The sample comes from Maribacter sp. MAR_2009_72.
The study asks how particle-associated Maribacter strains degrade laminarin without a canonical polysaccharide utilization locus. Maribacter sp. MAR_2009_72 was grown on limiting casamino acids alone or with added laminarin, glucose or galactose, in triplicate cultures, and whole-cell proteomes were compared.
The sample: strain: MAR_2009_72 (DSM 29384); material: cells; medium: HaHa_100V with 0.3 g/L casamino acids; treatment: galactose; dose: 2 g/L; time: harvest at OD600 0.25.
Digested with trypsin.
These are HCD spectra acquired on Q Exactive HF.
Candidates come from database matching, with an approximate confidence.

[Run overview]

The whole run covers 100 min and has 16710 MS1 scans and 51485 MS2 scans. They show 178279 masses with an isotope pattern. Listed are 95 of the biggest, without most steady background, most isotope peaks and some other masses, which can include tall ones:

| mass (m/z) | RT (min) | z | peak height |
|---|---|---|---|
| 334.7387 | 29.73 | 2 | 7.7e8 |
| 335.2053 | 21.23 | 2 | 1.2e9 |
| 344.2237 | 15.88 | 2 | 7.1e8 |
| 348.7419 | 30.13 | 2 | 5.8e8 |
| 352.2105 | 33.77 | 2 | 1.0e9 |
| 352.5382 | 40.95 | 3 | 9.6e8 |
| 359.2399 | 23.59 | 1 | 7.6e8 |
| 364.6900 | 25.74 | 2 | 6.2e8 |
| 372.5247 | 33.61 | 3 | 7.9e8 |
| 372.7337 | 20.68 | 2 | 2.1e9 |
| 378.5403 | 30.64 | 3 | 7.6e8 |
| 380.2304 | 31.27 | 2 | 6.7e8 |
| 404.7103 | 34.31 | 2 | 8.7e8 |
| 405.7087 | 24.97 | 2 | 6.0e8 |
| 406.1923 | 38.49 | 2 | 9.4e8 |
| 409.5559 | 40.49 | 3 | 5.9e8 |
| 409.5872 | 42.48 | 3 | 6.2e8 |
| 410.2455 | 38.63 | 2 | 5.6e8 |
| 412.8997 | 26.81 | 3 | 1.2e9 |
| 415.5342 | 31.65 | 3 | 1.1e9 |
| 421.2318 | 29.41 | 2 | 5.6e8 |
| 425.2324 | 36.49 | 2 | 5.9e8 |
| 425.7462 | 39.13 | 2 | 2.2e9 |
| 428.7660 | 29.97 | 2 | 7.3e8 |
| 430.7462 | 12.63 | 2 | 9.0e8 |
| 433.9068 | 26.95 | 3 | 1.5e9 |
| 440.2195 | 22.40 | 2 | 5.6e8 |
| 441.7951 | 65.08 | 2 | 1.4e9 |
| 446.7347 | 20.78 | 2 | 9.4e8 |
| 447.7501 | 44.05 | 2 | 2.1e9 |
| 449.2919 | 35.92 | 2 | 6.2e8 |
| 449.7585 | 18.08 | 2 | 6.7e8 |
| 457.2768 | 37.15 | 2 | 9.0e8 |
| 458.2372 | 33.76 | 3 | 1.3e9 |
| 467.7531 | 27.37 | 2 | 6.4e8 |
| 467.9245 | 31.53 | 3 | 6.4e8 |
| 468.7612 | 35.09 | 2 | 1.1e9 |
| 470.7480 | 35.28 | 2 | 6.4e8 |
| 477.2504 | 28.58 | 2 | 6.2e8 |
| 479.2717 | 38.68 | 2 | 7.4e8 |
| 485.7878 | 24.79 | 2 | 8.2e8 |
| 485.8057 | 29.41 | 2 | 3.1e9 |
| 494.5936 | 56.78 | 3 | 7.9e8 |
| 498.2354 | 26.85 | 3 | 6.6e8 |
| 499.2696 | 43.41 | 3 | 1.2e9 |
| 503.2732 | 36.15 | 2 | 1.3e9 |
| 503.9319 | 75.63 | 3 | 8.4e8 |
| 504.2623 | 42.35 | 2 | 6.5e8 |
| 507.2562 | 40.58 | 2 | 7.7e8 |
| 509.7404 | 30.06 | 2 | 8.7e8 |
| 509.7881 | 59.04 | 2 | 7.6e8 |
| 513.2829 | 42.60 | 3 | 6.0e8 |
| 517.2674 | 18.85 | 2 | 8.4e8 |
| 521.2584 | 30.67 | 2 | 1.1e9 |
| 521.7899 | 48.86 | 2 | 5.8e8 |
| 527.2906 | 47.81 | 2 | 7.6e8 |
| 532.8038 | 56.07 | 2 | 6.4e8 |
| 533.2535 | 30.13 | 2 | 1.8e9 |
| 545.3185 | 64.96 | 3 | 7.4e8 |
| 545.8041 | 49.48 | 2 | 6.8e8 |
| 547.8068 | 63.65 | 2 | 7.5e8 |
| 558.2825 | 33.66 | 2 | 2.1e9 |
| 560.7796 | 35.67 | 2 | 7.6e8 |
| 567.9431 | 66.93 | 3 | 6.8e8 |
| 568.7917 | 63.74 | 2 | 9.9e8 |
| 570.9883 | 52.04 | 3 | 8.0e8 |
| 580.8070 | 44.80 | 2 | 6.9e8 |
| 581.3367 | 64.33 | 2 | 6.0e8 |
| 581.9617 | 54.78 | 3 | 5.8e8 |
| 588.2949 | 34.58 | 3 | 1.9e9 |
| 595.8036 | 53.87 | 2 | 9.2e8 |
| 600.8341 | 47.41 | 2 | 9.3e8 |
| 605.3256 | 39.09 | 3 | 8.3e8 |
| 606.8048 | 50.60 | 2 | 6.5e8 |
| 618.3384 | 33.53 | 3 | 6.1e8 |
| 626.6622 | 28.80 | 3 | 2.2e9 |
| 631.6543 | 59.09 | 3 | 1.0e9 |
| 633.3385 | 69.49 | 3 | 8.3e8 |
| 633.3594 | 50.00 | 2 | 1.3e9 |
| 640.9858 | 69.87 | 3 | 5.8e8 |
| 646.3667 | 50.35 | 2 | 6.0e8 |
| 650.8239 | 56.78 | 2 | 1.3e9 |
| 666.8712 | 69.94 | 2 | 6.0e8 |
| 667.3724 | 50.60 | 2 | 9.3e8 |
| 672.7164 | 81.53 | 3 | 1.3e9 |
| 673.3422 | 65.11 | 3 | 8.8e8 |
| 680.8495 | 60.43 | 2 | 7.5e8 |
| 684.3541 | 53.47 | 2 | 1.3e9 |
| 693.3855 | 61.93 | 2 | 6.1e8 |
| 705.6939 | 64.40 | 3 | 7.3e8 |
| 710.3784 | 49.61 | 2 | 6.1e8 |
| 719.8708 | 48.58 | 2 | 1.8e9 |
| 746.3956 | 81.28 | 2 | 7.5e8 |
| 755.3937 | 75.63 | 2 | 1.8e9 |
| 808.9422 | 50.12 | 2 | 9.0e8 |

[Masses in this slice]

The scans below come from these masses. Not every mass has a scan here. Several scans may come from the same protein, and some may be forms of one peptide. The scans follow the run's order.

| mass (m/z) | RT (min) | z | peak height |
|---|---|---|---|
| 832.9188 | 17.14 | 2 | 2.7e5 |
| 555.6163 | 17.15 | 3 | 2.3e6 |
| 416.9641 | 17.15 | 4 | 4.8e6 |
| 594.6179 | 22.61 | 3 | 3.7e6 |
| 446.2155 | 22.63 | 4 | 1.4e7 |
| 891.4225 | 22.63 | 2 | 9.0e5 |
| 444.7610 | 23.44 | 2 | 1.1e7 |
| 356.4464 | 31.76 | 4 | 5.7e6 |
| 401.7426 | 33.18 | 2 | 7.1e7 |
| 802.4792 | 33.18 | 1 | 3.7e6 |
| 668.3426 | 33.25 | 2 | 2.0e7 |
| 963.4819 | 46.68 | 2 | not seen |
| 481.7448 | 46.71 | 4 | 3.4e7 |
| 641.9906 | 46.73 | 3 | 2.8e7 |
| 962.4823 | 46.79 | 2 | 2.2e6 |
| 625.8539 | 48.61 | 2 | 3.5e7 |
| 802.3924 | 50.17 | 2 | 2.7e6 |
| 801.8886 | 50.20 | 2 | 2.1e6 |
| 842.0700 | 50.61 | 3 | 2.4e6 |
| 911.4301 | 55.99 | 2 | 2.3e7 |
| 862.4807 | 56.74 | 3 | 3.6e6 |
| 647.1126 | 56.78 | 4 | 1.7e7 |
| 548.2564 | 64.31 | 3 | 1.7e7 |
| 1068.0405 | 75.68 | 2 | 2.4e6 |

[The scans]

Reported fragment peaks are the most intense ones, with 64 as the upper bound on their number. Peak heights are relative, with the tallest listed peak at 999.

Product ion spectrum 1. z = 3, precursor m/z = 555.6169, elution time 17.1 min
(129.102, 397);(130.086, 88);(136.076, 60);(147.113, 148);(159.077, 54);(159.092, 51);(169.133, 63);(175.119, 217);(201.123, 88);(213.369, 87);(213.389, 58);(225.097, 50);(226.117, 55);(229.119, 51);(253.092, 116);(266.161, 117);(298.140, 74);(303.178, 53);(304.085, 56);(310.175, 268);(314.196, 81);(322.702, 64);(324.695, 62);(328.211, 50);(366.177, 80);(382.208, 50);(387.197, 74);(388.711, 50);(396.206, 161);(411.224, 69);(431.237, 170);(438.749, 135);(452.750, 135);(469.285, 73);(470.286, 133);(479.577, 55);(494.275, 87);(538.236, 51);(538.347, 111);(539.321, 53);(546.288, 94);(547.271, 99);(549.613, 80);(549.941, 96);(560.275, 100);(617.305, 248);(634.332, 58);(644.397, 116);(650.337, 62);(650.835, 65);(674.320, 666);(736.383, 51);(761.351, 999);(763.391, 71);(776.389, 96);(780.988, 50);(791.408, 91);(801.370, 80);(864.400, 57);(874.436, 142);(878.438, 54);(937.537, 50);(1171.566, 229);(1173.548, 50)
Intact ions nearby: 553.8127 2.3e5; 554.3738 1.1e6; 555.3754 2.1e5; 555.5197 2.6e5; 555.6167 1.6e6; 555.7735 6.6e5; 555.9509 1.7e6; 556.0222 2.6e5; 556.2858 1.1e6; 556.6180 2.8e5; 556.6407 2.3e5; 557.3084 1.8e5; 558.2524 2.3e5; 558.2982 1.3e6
Assignments:
m/z 175.119: y1
m/z 201.123: a2
m/z 225.097: int. DH-28
m/z 229.119: b2
m/z 253.092: int. DH
m/z 266.161: int. HK
m/z 298.140: int. PAE
m/z 303.178: y2
m/z 366.177: b3
m/z 387.197: b7-18(2+)
m/z 396.206: b7(2+)
m/z 411.224: int. PAEL
m/z 431.237: y3
m/z 452.750: b8(2+)
m/z 479.577: y13(3+)
m/z 494.275: b4
m/z 549.613: parent-18(3+)
m/z 549.941: parent-17(3+)
m/z 560.275: y4
m/z 617.305: y5
m/z 650.337: y12(2+)
m/z 650.835: y12(2+) iso1
m/z 674.320: y6
m/z 761.351: y7
m/z 776.389: y14(2+)
m/z 791.408: b7
m/z 874.436: y8
m/z 1171.566: y11
Peptide: IDHKPAELSGGEQQR 99%

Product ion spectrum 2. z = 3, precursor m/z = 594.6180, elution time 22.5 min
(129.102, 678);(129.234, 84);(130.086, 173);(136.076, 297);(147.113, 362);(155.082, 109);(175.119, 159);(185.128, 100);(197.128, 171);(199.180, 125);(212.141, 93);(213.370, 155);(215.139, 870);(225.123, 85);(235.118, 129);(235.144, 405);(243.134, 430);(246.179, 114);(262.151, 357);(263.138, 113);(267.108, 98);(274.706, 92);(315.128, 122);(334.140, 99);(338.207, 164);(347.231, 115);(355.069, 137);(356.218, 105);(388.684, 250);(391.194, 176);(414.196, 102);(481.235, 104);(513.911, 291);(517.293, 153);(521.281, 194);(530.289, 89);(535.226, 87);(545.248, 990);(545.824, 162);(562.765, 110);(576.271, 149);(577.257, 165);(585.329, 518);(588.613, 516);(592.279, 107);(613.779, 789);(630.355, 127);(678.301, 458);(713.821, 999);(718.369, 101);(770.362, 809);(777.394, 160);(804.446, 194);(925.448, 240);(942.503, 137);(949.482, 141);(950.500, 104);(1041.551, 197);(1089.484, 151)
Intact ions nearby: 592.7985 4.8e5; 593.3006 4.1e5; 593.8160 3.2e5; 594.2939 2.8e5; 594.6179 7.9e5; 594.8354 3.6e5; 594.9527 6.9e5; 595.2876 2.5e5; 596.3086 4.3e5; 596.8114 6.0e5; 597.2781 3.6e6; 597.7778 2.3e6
Assignments:
m/z 175.119: y1
m/z 185.128: int. LA
m/z 215.139: a2
m/z 225.123: b2-18
m/z 235.118: int. HP
m/z 243.134: b2
m/z 262.151: y2
m/z 267.108: int. EH
m/z 338.207: b3-18
m/z 356.218: b3
m/z 388.684: y6(2+)
m/z 391.194: y3
m/z 513.911: y13(3+)
m/z 545.248: y9(2+)
m/z 588.613: parent-18(3+)
m/z 613.779: y10(2+)
m/z 678.301: y11(2+)
m/z 713.821: y12(2+)
m/z 770.362: y13(2+)
m/z 1089.484: y9
Peptide: ELLAEHPSENRDESR 99%

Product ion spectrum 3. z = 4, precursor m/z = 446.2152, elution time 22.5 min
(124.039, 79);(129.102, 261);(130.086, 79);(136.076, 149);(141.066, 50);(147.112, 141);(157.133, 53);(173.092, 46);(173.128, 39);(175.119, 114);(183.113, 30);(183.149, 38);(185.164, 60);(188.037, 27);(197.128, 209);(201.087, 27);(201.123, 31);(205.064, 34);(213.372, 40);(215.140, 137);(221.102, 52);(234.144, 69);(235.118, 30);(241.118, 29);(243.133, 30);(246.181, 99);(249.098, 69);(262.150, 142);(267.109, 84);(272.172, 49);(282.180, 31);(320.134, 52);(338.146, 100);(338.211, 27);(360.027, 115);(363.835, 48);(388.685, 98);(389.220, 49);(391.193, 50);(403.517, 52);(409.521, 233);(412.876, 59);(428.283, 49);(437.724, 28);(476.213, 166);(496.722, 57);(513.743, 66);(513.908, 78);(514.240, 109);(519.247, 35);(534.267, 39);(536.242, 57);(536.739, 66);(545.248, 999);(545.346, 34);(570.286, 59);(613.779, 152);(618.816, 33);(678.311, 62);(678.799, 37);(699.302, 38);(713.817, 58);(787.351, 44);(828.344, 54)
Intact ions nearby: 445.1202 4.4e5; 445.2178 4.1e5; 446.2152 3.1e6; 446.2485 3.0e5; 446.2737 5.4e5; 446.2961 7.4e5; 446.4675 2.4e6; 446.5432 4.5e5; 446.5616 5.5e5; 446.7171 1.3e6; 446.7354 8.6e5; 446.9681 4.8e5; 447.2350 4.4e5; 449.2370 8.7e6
Same neutral mass as scan 2, in a different charge state and at about the same time. The peaks in common include that scan's y1, y2, y3, y6(2+), y9(2+), y10(2+), y12(2+) and y13(3+).
Assignments:
m/z 173.092: int. AE-28
m/z 175.119: y1
m/z 201.087: int. AE
m/z 215.140: a2
m/z 235.118: int. HP
m/z 243.133: b2
m/z 249.098: int. EH-18
m/z 262.150: y2
m/z 267.109: int. EH
m/z 320.134: int. AEH-18
m/z 338.146: int. AEH
m/z 363.835: y9(3+)
m/z 388.685: y6(2+)
m/z 391.193: y3
m/z 409.521: y10(3+)
m/z 476.213: y12(3+)
m/z 496.722: y8(2+)
m/z 513.908: y13(3+)
m/z 514.240: y13(3+) iso1
m/z 536.242: y9-18(2+)
m/z 536.739: y9-17(2+)
m/z 545.248: y9(2+)
m/z 613.779: y10(2+)
m/z 699.302: int. PSENRD
m/z 713.817: y12(2+)
Peptide: ELLAEHPSENRDESR 99%

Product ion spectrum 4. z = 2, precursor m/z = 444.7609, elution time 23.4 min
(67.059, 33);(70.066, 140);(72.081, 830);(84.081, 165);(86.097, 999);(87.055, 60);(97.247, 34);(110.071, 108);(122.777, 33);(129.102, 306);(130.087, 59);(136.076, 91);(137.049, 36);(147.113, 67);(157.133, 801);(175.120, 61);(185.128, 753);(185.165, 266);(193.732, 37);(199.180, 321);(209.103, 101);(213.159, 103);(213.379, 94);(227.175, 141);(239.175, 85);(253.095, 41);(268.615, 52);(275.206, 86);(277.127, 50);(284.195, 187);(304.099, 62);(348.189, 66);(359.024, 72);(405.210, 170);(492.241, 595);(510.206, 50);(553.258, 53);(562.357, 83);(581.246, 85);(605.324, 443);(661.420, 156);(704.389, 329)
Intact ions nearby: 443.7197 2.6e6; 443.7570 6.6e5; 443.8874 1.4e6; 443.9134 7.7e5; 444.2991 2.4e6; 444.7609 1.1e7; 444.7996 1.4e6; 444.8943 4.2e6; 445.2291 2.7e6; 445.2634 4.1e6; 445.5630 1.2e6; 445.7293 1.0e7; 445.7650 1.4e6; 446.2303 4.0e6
Assignments:
m/z 72.081: imm. V
m/z 84.081: imm. K-17
m/z 86.097: imm. L/I
m/z 129.102: y1-18
m/z 130.087: y1-17
m/z 147.113: y1
m/z 157.133: a2
m/z 185.128: b2
m/z 185.165: int. LV-28
m/z 213.159: int. LV
m/z 284.195: b3
m/z 348.189: y4
m/z 405.210: y5
m/z 492.241: y6
m/z 605.324: y7
m/z 704.389: y8
Peptide: ALVISGGGSK 99%
Protein: Predicted acylesterase/phospholipase RssA, contains patatin domain (SAMN05192540_2758, A0A1H4R456, Maribacter dokdonensis)

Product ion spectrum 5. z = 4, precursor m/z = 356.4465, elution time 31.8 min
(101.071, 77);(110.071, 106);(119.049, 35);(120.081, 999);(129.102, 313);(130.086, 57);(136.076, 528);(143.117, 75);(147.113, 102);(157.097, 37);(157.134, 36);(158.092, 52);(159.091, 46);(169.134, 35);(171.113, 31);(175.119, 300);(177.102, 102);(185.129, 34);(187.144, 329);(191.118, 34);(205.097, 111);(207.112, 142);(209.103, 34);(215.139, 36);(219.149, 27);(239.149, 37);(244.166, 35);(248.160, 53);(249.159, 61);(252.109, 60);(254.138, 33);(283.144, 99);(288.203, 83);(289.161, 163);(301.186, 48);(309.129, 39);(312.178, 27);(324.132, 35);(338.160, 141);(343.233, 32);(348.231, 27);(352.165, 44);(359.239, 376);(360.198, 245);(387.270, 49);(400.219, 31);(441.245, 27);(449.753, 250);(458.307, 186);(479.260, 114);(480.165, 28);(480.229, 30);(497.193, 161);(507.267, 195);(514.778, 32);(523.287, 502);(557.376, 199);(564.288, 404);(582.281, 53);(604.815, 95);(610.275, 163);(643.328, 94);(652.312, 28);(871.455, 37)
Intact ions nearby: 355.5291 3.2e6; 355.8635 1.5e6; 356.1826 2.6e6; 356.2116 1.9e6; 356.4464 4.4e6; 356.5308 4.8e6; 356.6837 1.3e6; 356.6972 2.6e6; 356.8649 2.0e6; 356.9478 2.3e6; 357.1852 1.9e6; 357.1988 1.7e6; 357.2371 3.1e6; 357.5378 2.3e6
Assignments:
m/z 110.071: imm. H
m/z 120.081: imm. F
m/z 136.076: imm. Y
m/z 158.092: y1-17
m/z 175.119: y1
m/z 187.144: a2
m/z 215.139: b2
m/z 312.178: y2
m/z 400.219: y6(2+)
m/z 441.245: y10(3+)
m/z 449.753: y7(2+)
m/z 514.778: y8-17(2+)
m/z 523.287: y8(2+)
m/z 604.815: y9(2+)
m/z 643.328: y5
Peptide: TLYFVRPAYHR 99%

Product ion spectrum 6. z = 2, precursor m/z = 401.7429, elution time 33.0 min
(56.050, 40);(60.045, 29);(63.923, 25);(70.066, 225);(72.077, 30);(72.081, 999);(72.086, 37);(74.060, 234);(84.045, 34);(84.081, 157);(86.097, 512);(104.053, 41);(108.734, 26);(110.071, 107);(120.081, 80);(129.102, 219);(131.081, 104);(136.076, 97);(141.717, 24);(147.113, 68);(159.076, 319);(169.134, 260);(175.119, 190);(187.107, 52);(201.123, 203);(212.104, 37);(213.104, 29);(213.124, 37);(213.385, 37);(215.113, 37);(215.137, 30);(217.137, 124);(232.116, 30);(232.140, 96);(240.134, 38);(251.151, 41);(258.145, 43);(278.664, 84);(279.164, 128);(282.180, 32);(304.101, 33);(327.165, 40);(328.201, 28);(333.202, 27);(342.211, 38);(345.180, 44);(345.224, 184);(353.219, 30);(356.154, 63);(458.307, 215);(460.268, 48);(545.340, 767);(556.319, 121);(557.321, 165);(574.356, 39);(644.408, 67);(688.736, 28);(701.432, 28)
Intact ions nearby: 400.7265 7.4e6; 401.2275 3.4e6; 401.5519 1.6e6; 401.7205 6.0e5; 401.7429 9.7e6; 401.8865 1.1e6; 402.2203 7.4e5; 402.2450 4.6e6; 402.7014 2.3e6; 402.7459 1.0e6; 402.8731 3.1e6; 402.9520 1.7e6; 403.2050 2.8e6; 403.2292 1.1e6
Assignments:
m/z 60.045: imm. S
m/z 72.081: imm. V
m/z 74.060: a1
m/z 86.097: imm. L/I
m/z 131.081: a2
m/z 159.076: b2
m/z 175.119: y1
m/z 187.107: int. VS
m/z 201.123: int. SL
m/z 215.113: y2-17
m/z 232.140: y2
m/z 240.134: b3-18
m/z 258.145: b3
m/z 327.165: b4-18
m/z 328.201: y3-17
m/z 342.211: y7-18(2+)
m/z 345.180: b4
m/z 345.224: y3
m/z 458.307: y4
m/z 545.340: y5
m/z 644.408: y6
m/z 701.432: y7
Peptide: TGVSLIGR 99%
Protein: ATP-dependent dethiobiotin synthetase BioD (bioD, A0ABY0UZ98, Maribacter dokdonensis)

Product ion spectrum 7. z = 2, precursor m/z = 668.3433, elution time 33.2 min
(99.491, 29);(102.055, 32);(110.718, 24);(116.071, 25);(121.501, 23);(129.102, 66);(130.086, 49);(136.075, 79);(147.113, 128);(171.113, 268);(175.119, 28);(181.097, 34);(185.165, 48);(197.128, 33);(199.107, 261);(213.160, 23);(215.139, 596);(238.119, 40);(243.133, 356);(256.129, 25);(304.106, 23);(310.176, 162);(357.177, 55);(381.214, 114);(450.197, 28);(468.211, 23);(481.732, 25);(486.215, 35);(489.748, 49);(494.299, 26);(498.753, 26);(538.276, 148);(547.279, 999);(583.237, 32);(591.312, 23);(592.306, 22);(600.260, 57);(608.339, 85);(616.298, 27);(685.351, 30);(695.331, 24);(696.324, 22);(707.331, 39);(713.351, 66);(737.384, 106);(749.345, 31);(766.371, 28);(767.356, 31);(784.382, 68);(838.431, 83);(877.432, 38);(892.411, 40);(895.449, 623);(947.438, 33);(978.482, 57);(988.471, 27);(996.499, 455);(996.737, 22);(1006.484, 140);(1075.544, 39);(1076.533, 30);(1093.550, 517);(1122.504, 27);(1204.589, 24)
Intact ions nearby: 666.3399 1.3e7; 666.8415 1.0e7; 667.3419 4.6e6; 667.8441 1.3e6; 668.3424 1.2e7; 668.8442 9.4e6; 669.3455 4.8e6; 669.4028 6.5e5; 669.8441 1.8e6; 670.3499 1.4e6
Assignments:
m/z 102.055: imm. E
m/z 129.102: y1-18
m/z 130.086: y1-17
m/z 136.075: imm. Y
m/z 147.113: y1
m/z 171.113: int. PT-28
m/z 181.097: int. PT-18
m/z 199.107: int. PT
m/z 215.139: a2
m/z 238.119: int. PTG-18
m/z 243.133: b2
m/z 256.129: int. PTG
m/z 310.176: y2
m/z 357.177: int. ENI
m/z 381.214: y3
m/z 486.215: int. PTGTE
m/z 489.748: y9-18(2+)
m/z 494.299: y4
m/z 498.753: y9(2+)
m/z 538.276: y10-18(2+)
m/z 547.279: y10(2+)
m/z 591.312: y5-17
m/z 600.260: int. PTGTEN
m/z 608.339: y5
m/z 737.384: y6
m/z 838.431: y7
m/z 877.432: y8-18
m/z 895.449: y8
m/z 978.482: y9-18
m/z 996.499: y9
m/z 1075.544: y10-18
m/z 1076.533: y10-17
m/z 1093.550: y10
m/z 1204.589: y11-18
Peptide: IEPTGTENIAYK 99%

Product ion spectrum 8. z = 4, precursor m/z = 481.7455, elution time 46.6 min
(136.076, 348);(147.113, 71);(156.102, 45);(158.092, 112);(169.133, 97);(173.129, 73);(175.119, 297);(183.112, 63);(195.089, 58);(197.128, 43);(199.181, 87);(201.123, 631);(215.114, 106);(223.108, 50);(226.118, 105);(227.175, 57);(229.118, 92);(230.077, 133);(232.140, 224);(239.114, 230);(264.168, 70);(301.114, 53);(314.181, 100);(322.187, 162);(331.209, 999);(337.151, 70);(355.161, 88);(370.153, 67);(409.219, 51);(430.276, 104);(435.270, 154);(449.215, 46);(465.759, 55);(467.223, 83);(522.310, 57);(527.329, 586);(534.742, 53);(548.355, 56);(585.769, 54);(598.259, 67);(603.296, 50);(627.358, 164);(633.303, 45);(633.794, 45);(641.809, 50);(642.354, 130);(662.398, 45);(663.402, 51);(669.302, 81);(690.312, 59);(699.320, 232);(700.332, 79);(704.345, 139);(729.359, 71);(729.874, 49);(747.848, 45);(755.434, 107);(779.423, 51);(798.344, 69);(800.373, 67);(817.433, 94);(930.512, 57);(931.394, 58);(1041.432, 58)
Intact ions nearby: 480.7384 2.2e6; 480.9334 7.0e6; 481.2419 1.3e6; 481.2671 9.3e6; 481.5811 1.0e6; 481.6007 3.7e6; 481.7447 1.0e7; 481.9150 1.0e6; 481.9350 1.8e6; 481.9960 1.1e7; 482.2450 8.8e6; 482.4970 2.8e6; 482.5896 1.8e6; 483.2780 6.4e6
Assignments:
m/z 158.092: y1-17
m/z 169.133: int. PV-28
m/z 175.119: y1
m/z 197.128: int. PV
m/z 201.123: a2
m/z 215.114: y2-17
m/z 229.118: b2
m/z 232.140: y2
m/z 239.114: int. TH
m/z 264.168: y5(2+)
m/z 314.181: y3-17
m/z 331.209: y3
m/z 370.153: int. THM
m/z 430.276: y4
m/z 449.215: b4-18
m/z 467.223: b4
m/z 527.329: y5
m/z 598.259: b5
m/z 641.809: b11(2+)
m/z 642.354: y6
m/z 669.302: b6
m/z 690.312: b12-18(2+)
m/z 699.320: b12(2+)
m/z 747.848: b13(2+)
m/z 755.434: y7
m/z 798.344: b7
m/z 1041.432: b9
Peptide: DLTHMAEENKLDPVVGR 99%

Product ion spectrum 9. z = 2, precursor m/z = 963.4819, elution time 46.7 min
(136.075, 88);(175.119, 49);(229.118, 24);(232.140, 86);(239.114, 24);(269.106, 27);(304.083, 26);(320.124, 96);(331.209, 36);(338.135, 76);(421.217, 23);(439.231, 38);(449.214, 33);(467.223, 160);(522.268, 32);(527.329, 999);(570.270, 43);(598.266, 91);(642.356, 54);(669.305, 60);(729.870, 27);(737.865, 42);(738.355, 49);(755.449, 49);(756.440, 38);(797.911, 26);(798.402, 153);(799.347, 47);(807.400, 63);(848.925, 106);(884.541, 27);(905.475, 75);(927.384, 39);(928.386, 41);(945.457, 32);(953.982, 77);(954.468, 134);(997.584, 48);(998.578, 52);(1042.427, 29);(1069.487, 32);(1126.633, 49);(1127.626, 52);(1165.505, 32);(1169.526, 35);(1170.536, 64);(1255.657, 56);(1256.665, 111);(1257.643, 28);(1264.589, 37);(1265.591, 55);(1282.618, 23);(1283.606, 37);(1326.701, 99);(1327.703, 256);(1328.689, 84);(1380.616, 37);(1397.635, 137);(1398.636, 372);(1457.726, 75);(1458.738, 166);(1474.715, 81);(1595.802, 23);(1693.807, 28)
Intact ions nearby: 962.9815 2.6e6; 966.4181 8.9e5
Assignments:
m/z 175.119: y1
m/z 229.118: b2
m/z 232.140: y2
m/z 239.114: int. TH
m/z 269.106: int. HM
m/z 331.209: y3
m/z 439.231: a4
m/z 449.214: b4-18
m/z 467.223: b4
m/z 527.329: y5
m/z 570.270: a5
m/z 598.266: b5
m/z 642.356: y6
m/z 669.305: b6
m/z 729.870: y13(2+)
m/z 755.449: y7
m/z 798.402: y14(2+)
m/z 848.925: y15(2+)
m/z 905.475: y16(2+)
m/z 927.384: b8
m/z 928.386: b8 iso1
m/z 953.982: parent-18(2+)
m/z 954.468: parent-17(2+)
m/z 998.578: y9
m/z 1042.427: b9
m/z 1127.626: y10
m/z 1170.536: b10
m/z 1256.665: y11
m/z 1265.591: b11-18
m/z 1283.606: b11
m/z 1327.703: y12
m/z 1380.616: b12-18
m/z 1398.636: b12
m/z 1458.738: y13
m/z 1595.802: y14
m/z 1693.807: b15
Peptide: DLTHMAEEN(+0.98)KLDPVVGR selected as M+1 75%; else DLTHMAEENKLDPVVGR selected as M+2 15%

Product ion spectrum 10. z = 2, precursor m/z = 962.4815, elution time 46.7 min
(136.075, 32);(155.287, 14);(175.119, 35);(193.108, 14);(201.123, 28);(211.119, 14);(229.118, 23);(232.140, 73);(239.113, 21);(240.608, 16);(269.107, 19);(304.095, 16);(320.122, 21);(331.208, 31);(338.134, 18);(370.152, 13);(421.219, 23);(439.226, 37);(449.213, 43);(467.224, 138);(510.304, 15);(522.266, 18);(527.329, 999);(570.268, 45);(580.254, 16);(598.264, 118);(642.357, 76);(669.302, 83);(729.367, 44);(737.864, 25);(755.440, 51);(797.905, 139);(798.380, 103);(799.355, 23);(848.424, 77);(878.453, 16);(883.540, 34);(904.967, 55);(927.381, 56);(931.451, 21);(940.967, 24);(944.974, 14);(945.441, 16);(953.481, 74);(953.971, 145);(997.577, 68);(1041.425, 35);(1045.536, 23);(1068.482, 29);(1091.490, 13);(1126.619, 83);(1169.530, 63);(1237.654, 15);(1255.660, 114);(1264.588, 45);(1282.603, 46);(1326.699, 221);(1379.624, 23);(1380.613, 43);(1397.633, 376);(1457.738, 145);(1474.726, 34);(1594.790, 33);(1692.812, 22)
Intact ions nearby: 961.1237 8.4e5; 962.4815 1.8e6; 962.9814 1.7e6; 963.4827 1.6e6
The same neutral mass as scan 8, at another charge and at about the same time. Shared peaks include scan 8's b6, b9, y1, y2, y3, y5, y6 and y7.
Assignments:
m/z 175.119: y1
m/z 201.123: a2
m/z 211.119: int. TH-28
m/z 229.118: b2
m/z 232.140: y2
m/z 239.113: int. TH
m/z 269.107: int. HM
m/z 331.208: y3
m/z 370.152: int. THM
m/z 439.226: a4
m/z 449.213: b4-18
m/z 467.224: b4
m/z 510.304: y5-17
m/z 527.329: y5
m/z 570.268: a5
m/z 580.254: b5-18
m/z 598.264: b5
m/z 642.357: y6
m/z 669.302: b6
m/z 729.367: y13(2+)
m/z 755.440: y7
m/z 797.905: y14(2+)
m/z 848.424: y15(2+)
m/z 883.540: y8
m/z 904.967: y16(2+)
m/z 927.381: b8
m/z 953.481: parent-18(2+)
m/z 953.971: parent-17(2+)
m/z 997.577: y9
m/z 1041.425: b9
m/z 1126.619: y10
m/z 1169.530: b10
m/z 1237.654: y11-18
m/z 1255.660: y11
m/z 1264.588: b11-18
m/z 1282.603: b11
m/z 1326.699: y12
m/z 1379.624: b12-18
m/z 1380.613: b12-17
m/z 1397.633: b12
m/z 1457.738: y13
m/z 1594.790: y14
m/z 1692.812: b15
Peptide: DLTHMAEENKLDPVVGR 99%

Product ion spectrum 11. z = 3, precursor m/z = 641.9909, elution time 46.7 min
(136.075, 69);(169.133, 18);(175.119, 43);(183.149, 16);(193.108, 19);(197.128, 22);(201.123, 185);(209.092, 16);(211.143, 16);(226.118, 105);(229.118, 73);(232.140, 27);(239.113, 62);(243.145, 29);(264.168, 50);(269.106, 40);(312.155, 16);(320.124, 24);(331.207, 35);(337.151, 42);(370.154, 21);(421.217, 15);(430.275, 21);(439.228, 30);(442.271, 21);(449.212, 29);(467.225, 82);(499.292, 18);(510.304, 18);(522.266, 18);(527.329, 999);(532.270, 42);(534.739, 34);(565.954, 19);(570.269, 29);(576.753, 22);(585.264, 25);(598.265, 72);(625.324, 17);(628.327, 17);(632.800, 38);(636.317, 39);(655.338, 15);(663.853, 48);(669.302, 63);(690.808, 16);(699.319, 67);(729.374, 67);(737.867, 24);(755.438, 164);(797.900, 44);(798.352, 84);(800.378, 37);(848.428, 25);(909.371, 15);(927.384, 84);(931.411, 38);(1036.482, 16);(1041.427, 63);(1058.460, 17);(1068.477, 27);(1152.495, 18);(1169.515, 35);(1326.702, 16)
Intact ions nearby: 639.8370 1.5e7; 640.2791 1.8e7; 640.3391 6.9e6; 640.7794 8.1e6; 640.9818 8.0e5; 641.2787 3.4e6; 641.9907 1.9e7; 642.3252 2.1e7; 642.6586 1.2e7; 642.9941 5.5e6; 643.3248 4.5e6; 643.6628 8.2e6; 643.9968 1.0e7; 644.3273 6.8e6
The same neutral mass as scan 8, at another charge and at about the same time. Recurring here: that scan's b12(2+), y1, y2, y3, y4, y5, y5(2+) and y7.
Assignments:
m/z 169.133: int. PV-28
m/z 175.119: y1
m/z 197.128: int. PV
m/z 201.123: a2
m/z 229.118: b2
m/z 232.140: y2
m/z 239.113: int. TH
m/z 243.145: int. NK
m/z 264.168: y5(2+)
m/z 269.106: int. HM
m/z 312.155: b3-18
m/z 331.207: y3
m/z 370.154: int. THM
m/z 430.275: y4
m/z 439.228: a4
m/z 442.271: y8(2+)
m/z 449.212: b4-18
m/z 467.225: b4
m/z 499.292: y9(2+)
m/z 510.304: y5-17
m/z 527.329: y5
m/z 532.270: y14(3+)
m/z 565.954: y15(3+)
m/z 570.269: a5
m/z 576.753: b10-17(2+)
m/z 585.264: b10(2+)
m/z 598.265: b5
m/z 625.324: y6-17
m/z 628.327: y11(2+)
m/z 632.800: b11-18(2+)
m/z 636.317: parent-17(3+)
m/z 655.338: y12-17(2+)
m/z 663.853: y12(2+)
m/z 669.302: b6
m/z 690.808: b12-17(2+)
m/z 699.319: b12(2+)
m/z 729.374: y13(2+)
m/z 755.438: y7
m/z 797.900: y14(2+)
m/z 798.352: b7
m/z 848.428: y15(2+)
m/z 909.371: b8-18
m/z 927.384: b8
m/z 1041.427: b9
m/z 1152.495: b10-17
m/z 1169.515: b10
m/z 1326.702: y12
Peptide: DLTHMAEENKLDPVVGR 99%

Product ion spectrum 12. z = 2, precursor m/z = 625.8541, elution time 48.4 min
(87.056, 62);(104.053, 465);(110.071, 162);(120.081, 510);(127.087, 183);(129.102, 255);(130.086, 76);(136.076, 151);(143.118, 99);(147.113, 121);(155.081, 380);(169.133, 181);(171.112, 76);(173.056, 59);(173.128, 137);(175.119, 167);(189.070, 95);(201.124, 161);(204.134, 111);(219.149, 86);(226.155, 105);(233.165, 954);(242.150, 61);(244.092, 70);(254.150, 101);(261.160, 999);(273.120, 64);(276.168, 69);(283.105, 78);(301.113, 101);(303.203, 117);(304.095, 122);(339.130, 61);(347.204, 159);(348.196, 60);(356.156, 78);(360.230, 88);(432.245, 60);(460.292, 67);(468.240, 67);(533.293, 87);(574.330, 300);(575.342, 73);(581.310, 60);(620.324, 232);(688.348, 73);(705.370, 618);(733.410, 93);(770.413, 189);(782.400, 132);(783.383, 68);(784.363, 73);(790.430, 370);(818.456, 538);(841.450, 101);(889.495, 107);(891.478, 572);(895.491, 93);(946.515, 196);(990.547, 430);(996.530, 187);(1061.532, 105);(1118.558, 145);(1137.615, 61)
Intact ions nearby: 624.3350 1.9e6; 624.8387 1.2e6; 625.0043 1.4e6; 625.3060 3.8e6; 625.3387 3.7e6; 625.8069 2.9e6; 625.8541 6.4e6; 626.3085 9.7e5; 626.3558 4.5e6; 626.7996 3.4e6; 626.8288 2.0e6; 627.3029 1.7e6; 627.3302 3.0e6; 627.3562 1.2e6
Assignments:
m/z 120.081: imm. F
m/z 129.102: y1-18
m/z 130.086: y1-17
m/z 143.118: int. GI-28
m/z 147.113: y1
m/z 171.112: int. GI
m/z 173.128: int. VT-28
m/z 201.124: int. VT
m/z 204.134: y2
m/z 233.165: a2
m/z 261.160: b2
m/z 303.203: y3
m/z 360.230: b3
m/z 432.245: y4
m/z 533.293: y5
m/z 620.324: y6
m/z 733.410: y7
m/z 790.430: y8
m/z 891.478: y9
m/z 990.547: y10
m/z 1137.615: y11
Peptide: IFVTGISTEVGK 99%
Protein: ATP-dependent dethiobiotin synthetase BioD (bioD, A0ABY0UZ98, Maribacter dokdonensis)
Further peaks fit a co-eluting peptide: MGDGALMNIATR (2+, m/z 625.31): y1 175.119, b2 189.070, y2 276.168, b3 304.095, y3 347.204, y5 574.330, y6 705.370, y7 818.456, y8 889.495, y9 946.515, y11 1118.558

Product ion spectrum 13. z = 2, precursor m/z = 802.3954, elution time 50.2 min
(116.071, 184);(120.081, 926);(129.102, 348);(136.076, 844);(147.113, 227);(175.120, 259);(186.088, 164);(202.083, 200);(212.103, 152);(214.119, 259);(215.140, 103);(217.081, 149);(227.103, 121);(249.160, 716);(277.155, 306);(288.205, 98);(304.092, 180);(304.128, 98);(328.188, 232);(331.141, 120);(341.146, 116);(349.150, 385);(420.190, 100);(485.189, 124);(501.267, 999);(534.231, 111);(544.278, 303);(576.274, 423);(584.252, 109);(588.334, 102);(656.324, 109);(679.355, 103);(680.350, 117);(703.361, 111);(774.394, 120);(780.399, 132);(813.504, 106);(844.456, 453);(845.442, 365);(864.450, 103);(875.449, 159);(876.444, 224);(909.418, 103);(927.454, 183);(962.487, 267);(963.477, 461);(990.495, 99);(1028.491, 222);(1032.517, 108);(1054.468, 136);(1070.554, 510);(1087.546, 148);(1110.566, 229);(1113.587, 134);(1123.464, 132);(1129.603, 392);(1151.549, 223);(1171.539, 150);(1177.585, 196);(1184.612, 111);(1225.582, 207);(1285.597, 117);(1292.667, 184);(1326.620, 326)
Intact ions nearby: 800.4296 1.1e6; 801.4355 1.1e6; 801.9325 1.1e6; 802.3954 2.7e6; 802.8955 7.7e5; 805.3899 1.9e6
Assignments:
m/z 120.081: imm. F
m/z 129.102: y1-18
m/z 136.076: imm. Y
m/z 147.113: y1
m/z 249.160: a2
m/z 277.155: b2
m/z 588.334: y5
m/z 703.361: y6
m/z 774.394: y7
m/z 875.449: y8
m/z 962.487: y9
Peptide: LYTDFSTADAQEIK selected as M+2 90%

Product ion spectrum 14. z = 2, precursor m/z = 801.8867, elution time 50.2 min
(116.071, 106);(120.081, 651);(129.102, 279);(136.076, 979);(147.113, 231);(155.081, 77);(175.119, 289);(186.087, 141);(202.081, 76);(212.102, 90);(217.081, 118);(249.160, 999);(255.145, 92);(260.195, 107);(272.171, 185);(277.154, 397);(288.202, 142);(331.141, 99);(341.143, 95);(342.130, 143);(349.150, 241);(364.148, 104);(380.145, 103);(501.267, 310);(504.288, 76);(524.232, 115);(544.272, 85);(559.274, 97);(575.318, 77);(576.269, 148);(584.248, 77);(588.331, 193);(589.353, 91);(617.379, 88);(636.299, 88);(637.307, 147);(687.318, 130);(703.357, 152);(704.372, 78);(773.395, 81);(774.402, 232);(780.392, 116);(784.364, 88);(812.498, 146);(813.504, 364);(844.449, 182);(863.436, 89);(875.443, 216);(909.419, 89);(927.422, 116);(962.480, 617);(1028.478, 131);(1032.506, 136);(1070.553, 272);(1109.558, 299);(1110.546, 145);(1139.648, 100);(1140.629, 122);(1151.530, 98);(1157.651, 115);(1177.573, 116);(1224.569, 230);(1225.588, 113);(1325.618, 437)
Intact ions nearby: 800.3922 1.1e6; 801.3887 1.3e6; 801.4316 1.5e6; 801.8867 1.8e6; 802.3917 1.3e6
Assignments:
m/z 120.081: imm. F
m/z 129.102: y1-18
m/z 136.076: imm. Y
m/z 147.113: y1
m/z 217.081: int. TD
m/z 249.160: a2
m/z 260.195: y2
m/z 277.154: b2
m/z 364.148: int. TDF
m/z 380.145: int. YTD
m/z 588.331: y5
m/z 703.357: y6
m/z 774.402: y7
m/z 875.443: y8
m/z 962.480: y9
m/z 1109.558: y10
m/z 1224.569: y11
m/z 1325.618: y12
Peptide: LYTDFSTADAQEIK selected as M+1 99%

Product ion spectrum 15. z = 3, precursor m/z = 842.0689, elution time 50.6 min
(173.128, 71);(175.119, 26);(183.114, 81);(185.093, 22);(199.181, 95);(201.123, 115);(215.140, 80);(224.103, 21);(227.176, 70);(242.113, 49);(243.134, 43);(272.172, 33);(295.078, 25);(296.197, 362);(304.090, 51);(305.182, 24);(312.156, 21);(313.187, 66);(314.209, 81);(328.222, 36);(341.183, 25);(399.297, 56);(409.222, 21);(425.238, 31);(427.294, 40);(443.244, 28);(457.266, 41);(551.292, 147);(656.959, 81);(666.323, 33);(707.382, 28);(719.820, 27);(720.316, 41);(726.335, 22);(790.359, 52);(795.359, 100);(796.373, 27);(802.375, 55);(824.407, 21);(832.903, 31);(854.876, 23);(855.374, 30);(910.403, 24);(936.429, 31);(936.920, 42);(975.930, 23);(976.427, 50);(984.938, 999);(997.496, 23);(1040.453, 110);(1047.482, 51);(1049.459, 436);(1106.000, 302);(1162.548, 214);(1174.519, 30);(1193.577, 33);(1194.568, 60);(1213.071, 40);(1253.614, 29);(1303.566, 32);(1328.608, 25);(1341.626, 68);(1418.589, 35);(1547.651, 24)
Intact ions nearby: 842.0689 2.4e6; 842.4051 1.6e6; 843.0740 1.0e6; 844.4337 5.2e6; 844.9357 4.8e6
Assignments:
m/z 173.128: a2
m/z 175.119: y1
m/z 183.114: b2-18
m/z 199.181: int. LI-28
m/z 201.123: b2
m/z 215.140: int. TL
m/z 227.176: int. LI
m/z 243.134: int. IE
m/z 296.197: b3-18
m/z 314.209: b3
m/z 328.222: int. TLI
m/z 399.297: a4
m/z 427.294: b4
m/z 457.266: int. TLIE
m/z 551.292: y5
m/z 666.323: y6
m/z 726.335: y12(2+)
m/z 790.359: y13(2+)
m/z 795.359: y7
m/z 854.876: y14(2+)
m/z 855.374: y14(2+) iso1
m/z 910.403: y8
m/z 936.429: y15(2+)
m/z 975.930: y16-18(2+)
m/z 976.427: y16-17(2+)
m/z 984.938: y16(2+)
m/z 1040.453: y17-18(2+)
m/z 1049.459: y17(2+)
m/z 1106.000: y18(2+)
m/z 1162.548: y19(2+)
m/z 1213.071: y20(2+)
Peptide: VTLIEPYEQQREQDEDFTAGR 99%

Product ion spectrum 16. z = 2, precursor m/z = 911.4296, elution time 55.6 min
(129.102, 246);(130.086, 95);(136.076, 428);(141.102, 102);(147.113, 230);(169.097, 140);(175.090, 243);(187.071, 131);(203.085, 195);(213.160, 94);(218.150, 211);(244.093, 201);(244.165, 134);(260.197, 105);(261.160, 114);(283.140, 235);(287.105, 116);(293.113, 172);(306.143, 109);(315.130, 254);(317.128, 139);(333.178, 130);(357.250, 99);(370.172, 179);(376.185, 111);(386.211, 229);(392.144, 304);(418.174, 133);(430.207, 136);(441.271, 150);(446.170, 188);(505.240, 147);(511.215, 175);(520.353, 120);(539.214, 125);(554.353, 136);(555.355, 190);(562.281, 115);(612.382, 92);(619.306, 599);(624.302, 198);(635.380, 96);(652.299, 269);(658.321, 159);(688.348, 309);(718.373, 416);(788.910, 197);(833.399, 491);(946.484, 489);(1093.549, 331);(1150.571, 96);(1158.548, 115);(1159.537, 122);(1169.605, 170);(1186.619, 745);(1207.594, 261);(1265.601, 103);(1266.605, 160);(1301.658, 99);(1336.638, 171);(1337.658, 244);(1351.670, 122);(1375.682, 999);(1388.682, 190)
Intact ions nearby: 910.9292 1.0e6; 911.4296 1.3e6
Assignments: none
Peptide: no reliable match
Part of the spectrum fits: MAGGEPANFLDVGGTADAK (2+, m/z 910.93): y1 147.113, b2 203.085, y2 218.150, b4 317.128, y3 333.178, b5 446.170, y6 562.281, y7 619.306, y8 718.373, y9 833.399, y10 946.484, y11 1093.549, y12 1207.594, y14 1375.682

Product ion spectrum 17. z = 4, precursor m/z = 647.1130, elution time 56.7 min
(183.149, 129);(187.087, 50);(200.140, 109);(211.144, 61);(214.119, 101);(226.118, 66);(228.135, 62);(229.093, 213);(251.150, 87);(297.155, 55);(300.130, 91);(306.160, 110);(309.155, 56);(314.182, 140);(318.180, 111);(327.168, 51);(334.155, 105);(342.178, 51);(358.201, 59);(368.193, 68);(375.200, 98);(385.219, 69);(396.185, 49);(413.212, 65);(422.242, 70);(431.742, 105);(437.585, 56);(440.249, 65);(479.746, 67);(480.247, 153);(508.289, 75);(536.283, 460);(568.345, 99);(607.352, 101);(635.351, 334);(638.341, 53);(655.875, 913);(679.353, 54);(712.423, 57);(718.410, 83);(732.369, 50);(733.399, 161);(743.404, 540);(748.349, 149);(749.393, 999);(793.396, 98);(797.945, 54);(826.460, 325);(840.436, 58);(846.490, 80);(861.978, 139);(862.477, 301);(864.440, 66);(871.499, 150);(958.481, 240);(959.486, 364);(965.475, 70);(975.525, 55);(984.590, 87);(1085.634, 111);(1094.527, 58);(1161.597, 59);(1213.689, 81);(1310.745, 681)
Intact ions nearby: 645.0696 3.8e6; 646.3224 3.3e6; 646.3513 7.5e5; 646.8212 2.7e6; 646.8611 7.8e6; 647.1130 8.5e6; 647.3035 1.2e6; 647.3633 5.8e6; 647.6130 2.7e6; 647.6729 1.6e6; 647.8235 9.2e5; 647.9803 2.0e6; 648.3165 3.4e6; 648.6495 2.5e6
Assignments:
m/z 183.149: int. IP-28
m/z 200.140: int. NL-28
m/z 211.144: int. IP
m/z 214.119: int. VN
m/z 226.118: int. PGA
m/z 228.135: int. NL
m/z 229.093: int. GGN
m/z 251.150: b2
m/z 300.130: int. AGGN
m/z 318.180: b6(2+)
m/z 327.168: int. PGAT
m/z 342.178: int. GGNI
m/z 375.200: b7(2+)
m/z 431.742: b8(2+)
m/z 437.585: y12(3+)
m/z 440.249: int. PGATL
m/z 508.289: a5
m/z 536.283: b5
m/z 568.345: int. PGATLK
m/z 607.352: y11(2+)
m/z 635.351: b6
m/z 655.875: y12(2+)
m/z 712.423: y13(2+)
m/z 732.369: b7-17
m/z 743.404: y6
m/z 749.393: b7
m/z 797.945: y15(2+)
m/z 826.460: y16(2+)
m/z 861.978: y17(2+)
m/z 862.477: b8
m/z 871.499: y7
m/z 984.590: y8
m/z 1085.634: y9
m/z 1161.597: b12
m/z 1213.689: y11
m/z 1310.745: y12
Peptide: HLDGLVNLAGGNIPGATLKPEQTIR selected as M+1 99%

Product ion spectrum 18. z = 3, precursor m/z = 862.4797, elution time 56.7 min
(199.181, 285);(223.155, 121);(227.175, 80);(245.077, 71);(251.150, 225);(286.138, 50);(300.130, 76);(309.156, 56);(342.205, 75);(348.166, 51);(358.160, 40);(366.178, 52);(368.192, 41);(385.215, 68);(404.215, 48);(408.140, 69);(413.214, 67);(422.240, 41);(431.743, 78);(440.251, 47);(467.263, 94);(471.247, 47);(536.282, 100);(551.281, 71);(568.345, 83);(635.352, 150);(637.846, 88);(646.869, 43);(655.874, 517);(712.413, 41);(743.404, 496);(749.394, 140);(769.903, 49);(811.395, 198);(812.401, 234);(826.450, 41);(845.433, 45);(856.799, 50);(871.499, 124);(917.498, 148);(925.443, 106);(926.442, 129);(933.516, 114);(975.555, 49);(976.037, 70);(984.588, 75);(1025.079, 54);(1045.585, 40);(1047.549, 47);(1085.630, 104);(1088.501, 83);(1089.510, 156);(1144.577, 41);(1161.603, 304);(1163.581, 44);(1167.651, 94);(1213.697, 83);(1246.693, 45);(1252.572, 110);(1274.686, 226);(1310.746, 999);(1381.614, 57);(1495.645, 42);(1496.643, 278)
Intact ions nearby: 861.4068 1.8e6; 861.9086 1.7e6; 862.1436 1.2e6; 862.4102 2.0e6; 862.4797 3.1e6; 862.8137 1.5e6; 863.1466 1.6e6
Assignments:
m/z 223.155: a2
m/z 251.150: b2
m/z 286.138: int. LDG
m/z 300.130: int. AGGN
m/z 348.166: b3-18
m/z 366.178: b3
m/z 431.743: b8(2+)
m/z 440.251: int. PGATL
m/z 467.263: b9(2+)
m/z 536.282: b5
m/z 568.345: int. PGATLK
m/z 635.352: b6
m/z 637.846: b13(2+)
m/z 646.869: y12-18(2+)
m/z 655.874: y12(2+)
m/z 712.413: y13(2+)
m/z 743.404: y6
m/z 749.394: b7
m/z 871.499: y7
m/z 933.516: b9
m/z 975.555: y19(2+)
m/z 984.588: y8
m/z 1025.079: y20(2+)
m/z 1047.549: b11
m/z 1085.630: y9
m/z 1144.577: b12-17
m/z 1161.603: b12
m/z 1167.651: y23(2+)
m/z 1213.697: y11
m/z 1246.693: a13
m/z 1274.686: b13
m/z 1310.746: y12
Peptide: HLDGLVNLAGGNIPGATLKPEQTIR selected as M+1 99%

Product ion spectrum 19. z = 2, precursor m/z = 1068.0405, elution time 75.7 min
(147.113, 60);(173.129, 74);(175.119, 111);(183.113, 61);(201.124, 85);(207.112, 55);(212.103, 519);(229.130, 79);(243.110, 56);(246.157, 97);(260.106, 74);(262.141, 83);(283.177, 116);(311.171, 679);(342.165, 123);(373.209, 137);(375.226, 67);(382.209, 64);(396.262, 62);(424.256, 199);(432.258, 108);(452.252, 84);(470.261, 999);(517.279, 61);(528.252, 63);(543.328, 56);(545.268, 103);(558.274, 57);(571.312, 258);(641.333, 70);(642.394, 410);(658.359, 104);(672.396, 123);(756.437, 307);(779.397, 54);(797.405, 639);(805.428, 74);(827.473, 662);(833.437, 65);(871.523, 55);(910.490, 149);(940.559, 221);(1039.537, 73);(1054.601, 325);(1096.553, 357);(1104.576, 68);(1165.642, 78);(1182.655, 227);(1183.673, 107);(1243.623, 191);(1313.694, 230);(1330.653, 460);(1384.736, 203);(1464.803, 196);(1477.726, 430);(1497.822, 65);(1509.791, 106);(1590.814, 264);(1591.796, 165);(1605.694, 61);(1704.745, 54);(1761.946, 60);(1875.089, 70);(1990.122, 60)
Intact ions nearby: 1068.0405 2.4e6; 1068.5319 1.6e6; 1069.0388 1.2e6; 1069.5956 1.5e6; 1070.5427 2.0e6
Assignments:
m/z 147.113: y1
m/z 207.112: a2
m/z 212.103: int. PN
m/z 311.171: int. PNV
m/z 373.209: y3
m/z 424.256: int. PNVL
m/z 452.252: y4-18
m/z 470.261: y4
m/z 517.279: a5
m/z 528.252: b5-17
m/z 545.268: b5
m/z 571.312: y5
m/z 641.333: b6-17
m/z 658.359: b6
m/z 779.397: y7-18
m/z 797.405: y7
m/z 805.428: b7
m/z 910.490: y8
m/z 1039.537: b9
m/z 1096.553: b10
m/z 1243.623: y11
m/z 1330.653: y12
m/z 1477.726: y13
m/z 1590.814: y14
Peptide: AYPNVLFSFGELPETPPEK 99%

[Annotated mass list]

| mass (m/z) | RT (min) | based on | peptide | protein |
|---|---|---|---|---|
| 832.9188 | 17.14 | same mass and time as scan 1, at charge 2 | IDHKPAELSGGEQQR | - |
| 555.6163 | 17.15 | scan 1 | IDHKPAELSGGEQQR | - |
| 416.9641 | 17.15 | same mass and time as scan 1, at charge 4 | IDHKPAELSGGEQQR | - |
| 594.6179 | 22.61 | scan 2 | ELLAEHPSENRDESR | - |
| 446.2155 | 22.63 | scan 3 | ELLAEHPSENRDESR | - |
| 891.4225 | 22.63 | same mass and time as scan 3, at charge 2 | ELLAEHPSENRDESR | - |
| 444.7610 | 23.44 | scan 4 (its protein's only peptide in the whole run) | ALVISGGGSK | Predicted acylesterase/phospholipase RssA, contains patatin domain (A0A1H4R456) (rests on one peptide) |
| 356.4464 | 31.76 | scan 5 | TLYFVRPAYHR | - |
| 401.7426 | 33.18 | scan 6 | TGVSLIGR | bioD |
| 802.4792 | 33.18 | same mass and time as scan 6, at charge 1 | TGVSLIGR | bioD |
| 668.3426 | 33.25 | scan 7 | IEPTGTENIAYK | - |
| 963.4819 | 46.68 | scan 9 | DLTHMAEEN(+0.98)KLDPVVGR selected as M+1 (uncertain) | - |
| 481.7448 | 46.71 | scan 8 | DLTHMAEENKLDPVVGR | - |
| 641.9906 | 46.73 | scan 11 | DLTHMAEENKLDPVVGR | - |
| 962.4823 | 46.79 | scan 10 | DLTHMAEENKLDPVVGR | - |
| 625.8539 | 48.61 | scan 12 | IFVTGISTEVGK | bioD |
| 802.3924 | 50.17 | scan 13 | LYTDFSTADAQEIK selected as M+2 | - |
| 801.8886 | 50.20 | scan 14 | LYTDFSTADAQEIK selected as M+1 | - |
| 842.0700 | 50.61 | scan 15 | VTLIEPYEQQREQDEDFTAGR | - |
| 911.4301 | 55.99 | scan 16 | not assigned | - |
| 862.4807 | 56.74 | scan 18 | HLDGLVNLAGGNIPGATLKPEQTIR selected as M+1 | - |
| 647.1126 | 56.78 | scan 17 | HLDGLVNLAGGNIPGATLKPEQTIR selected as M+1 | - |
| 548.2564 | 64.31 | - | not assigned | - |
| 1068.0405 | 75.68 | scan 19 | AYPNVLFSFGELPETPPEK | - |

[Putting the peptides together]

- Scans 6 and 12: 2 peptides of ATP-dependent dethiobiotin synthetase BioD (bioD, A0ABY0UZ98, Maribacter dokdonensis). These scans cover residues 4-15 and 172-179 of its 205 residues.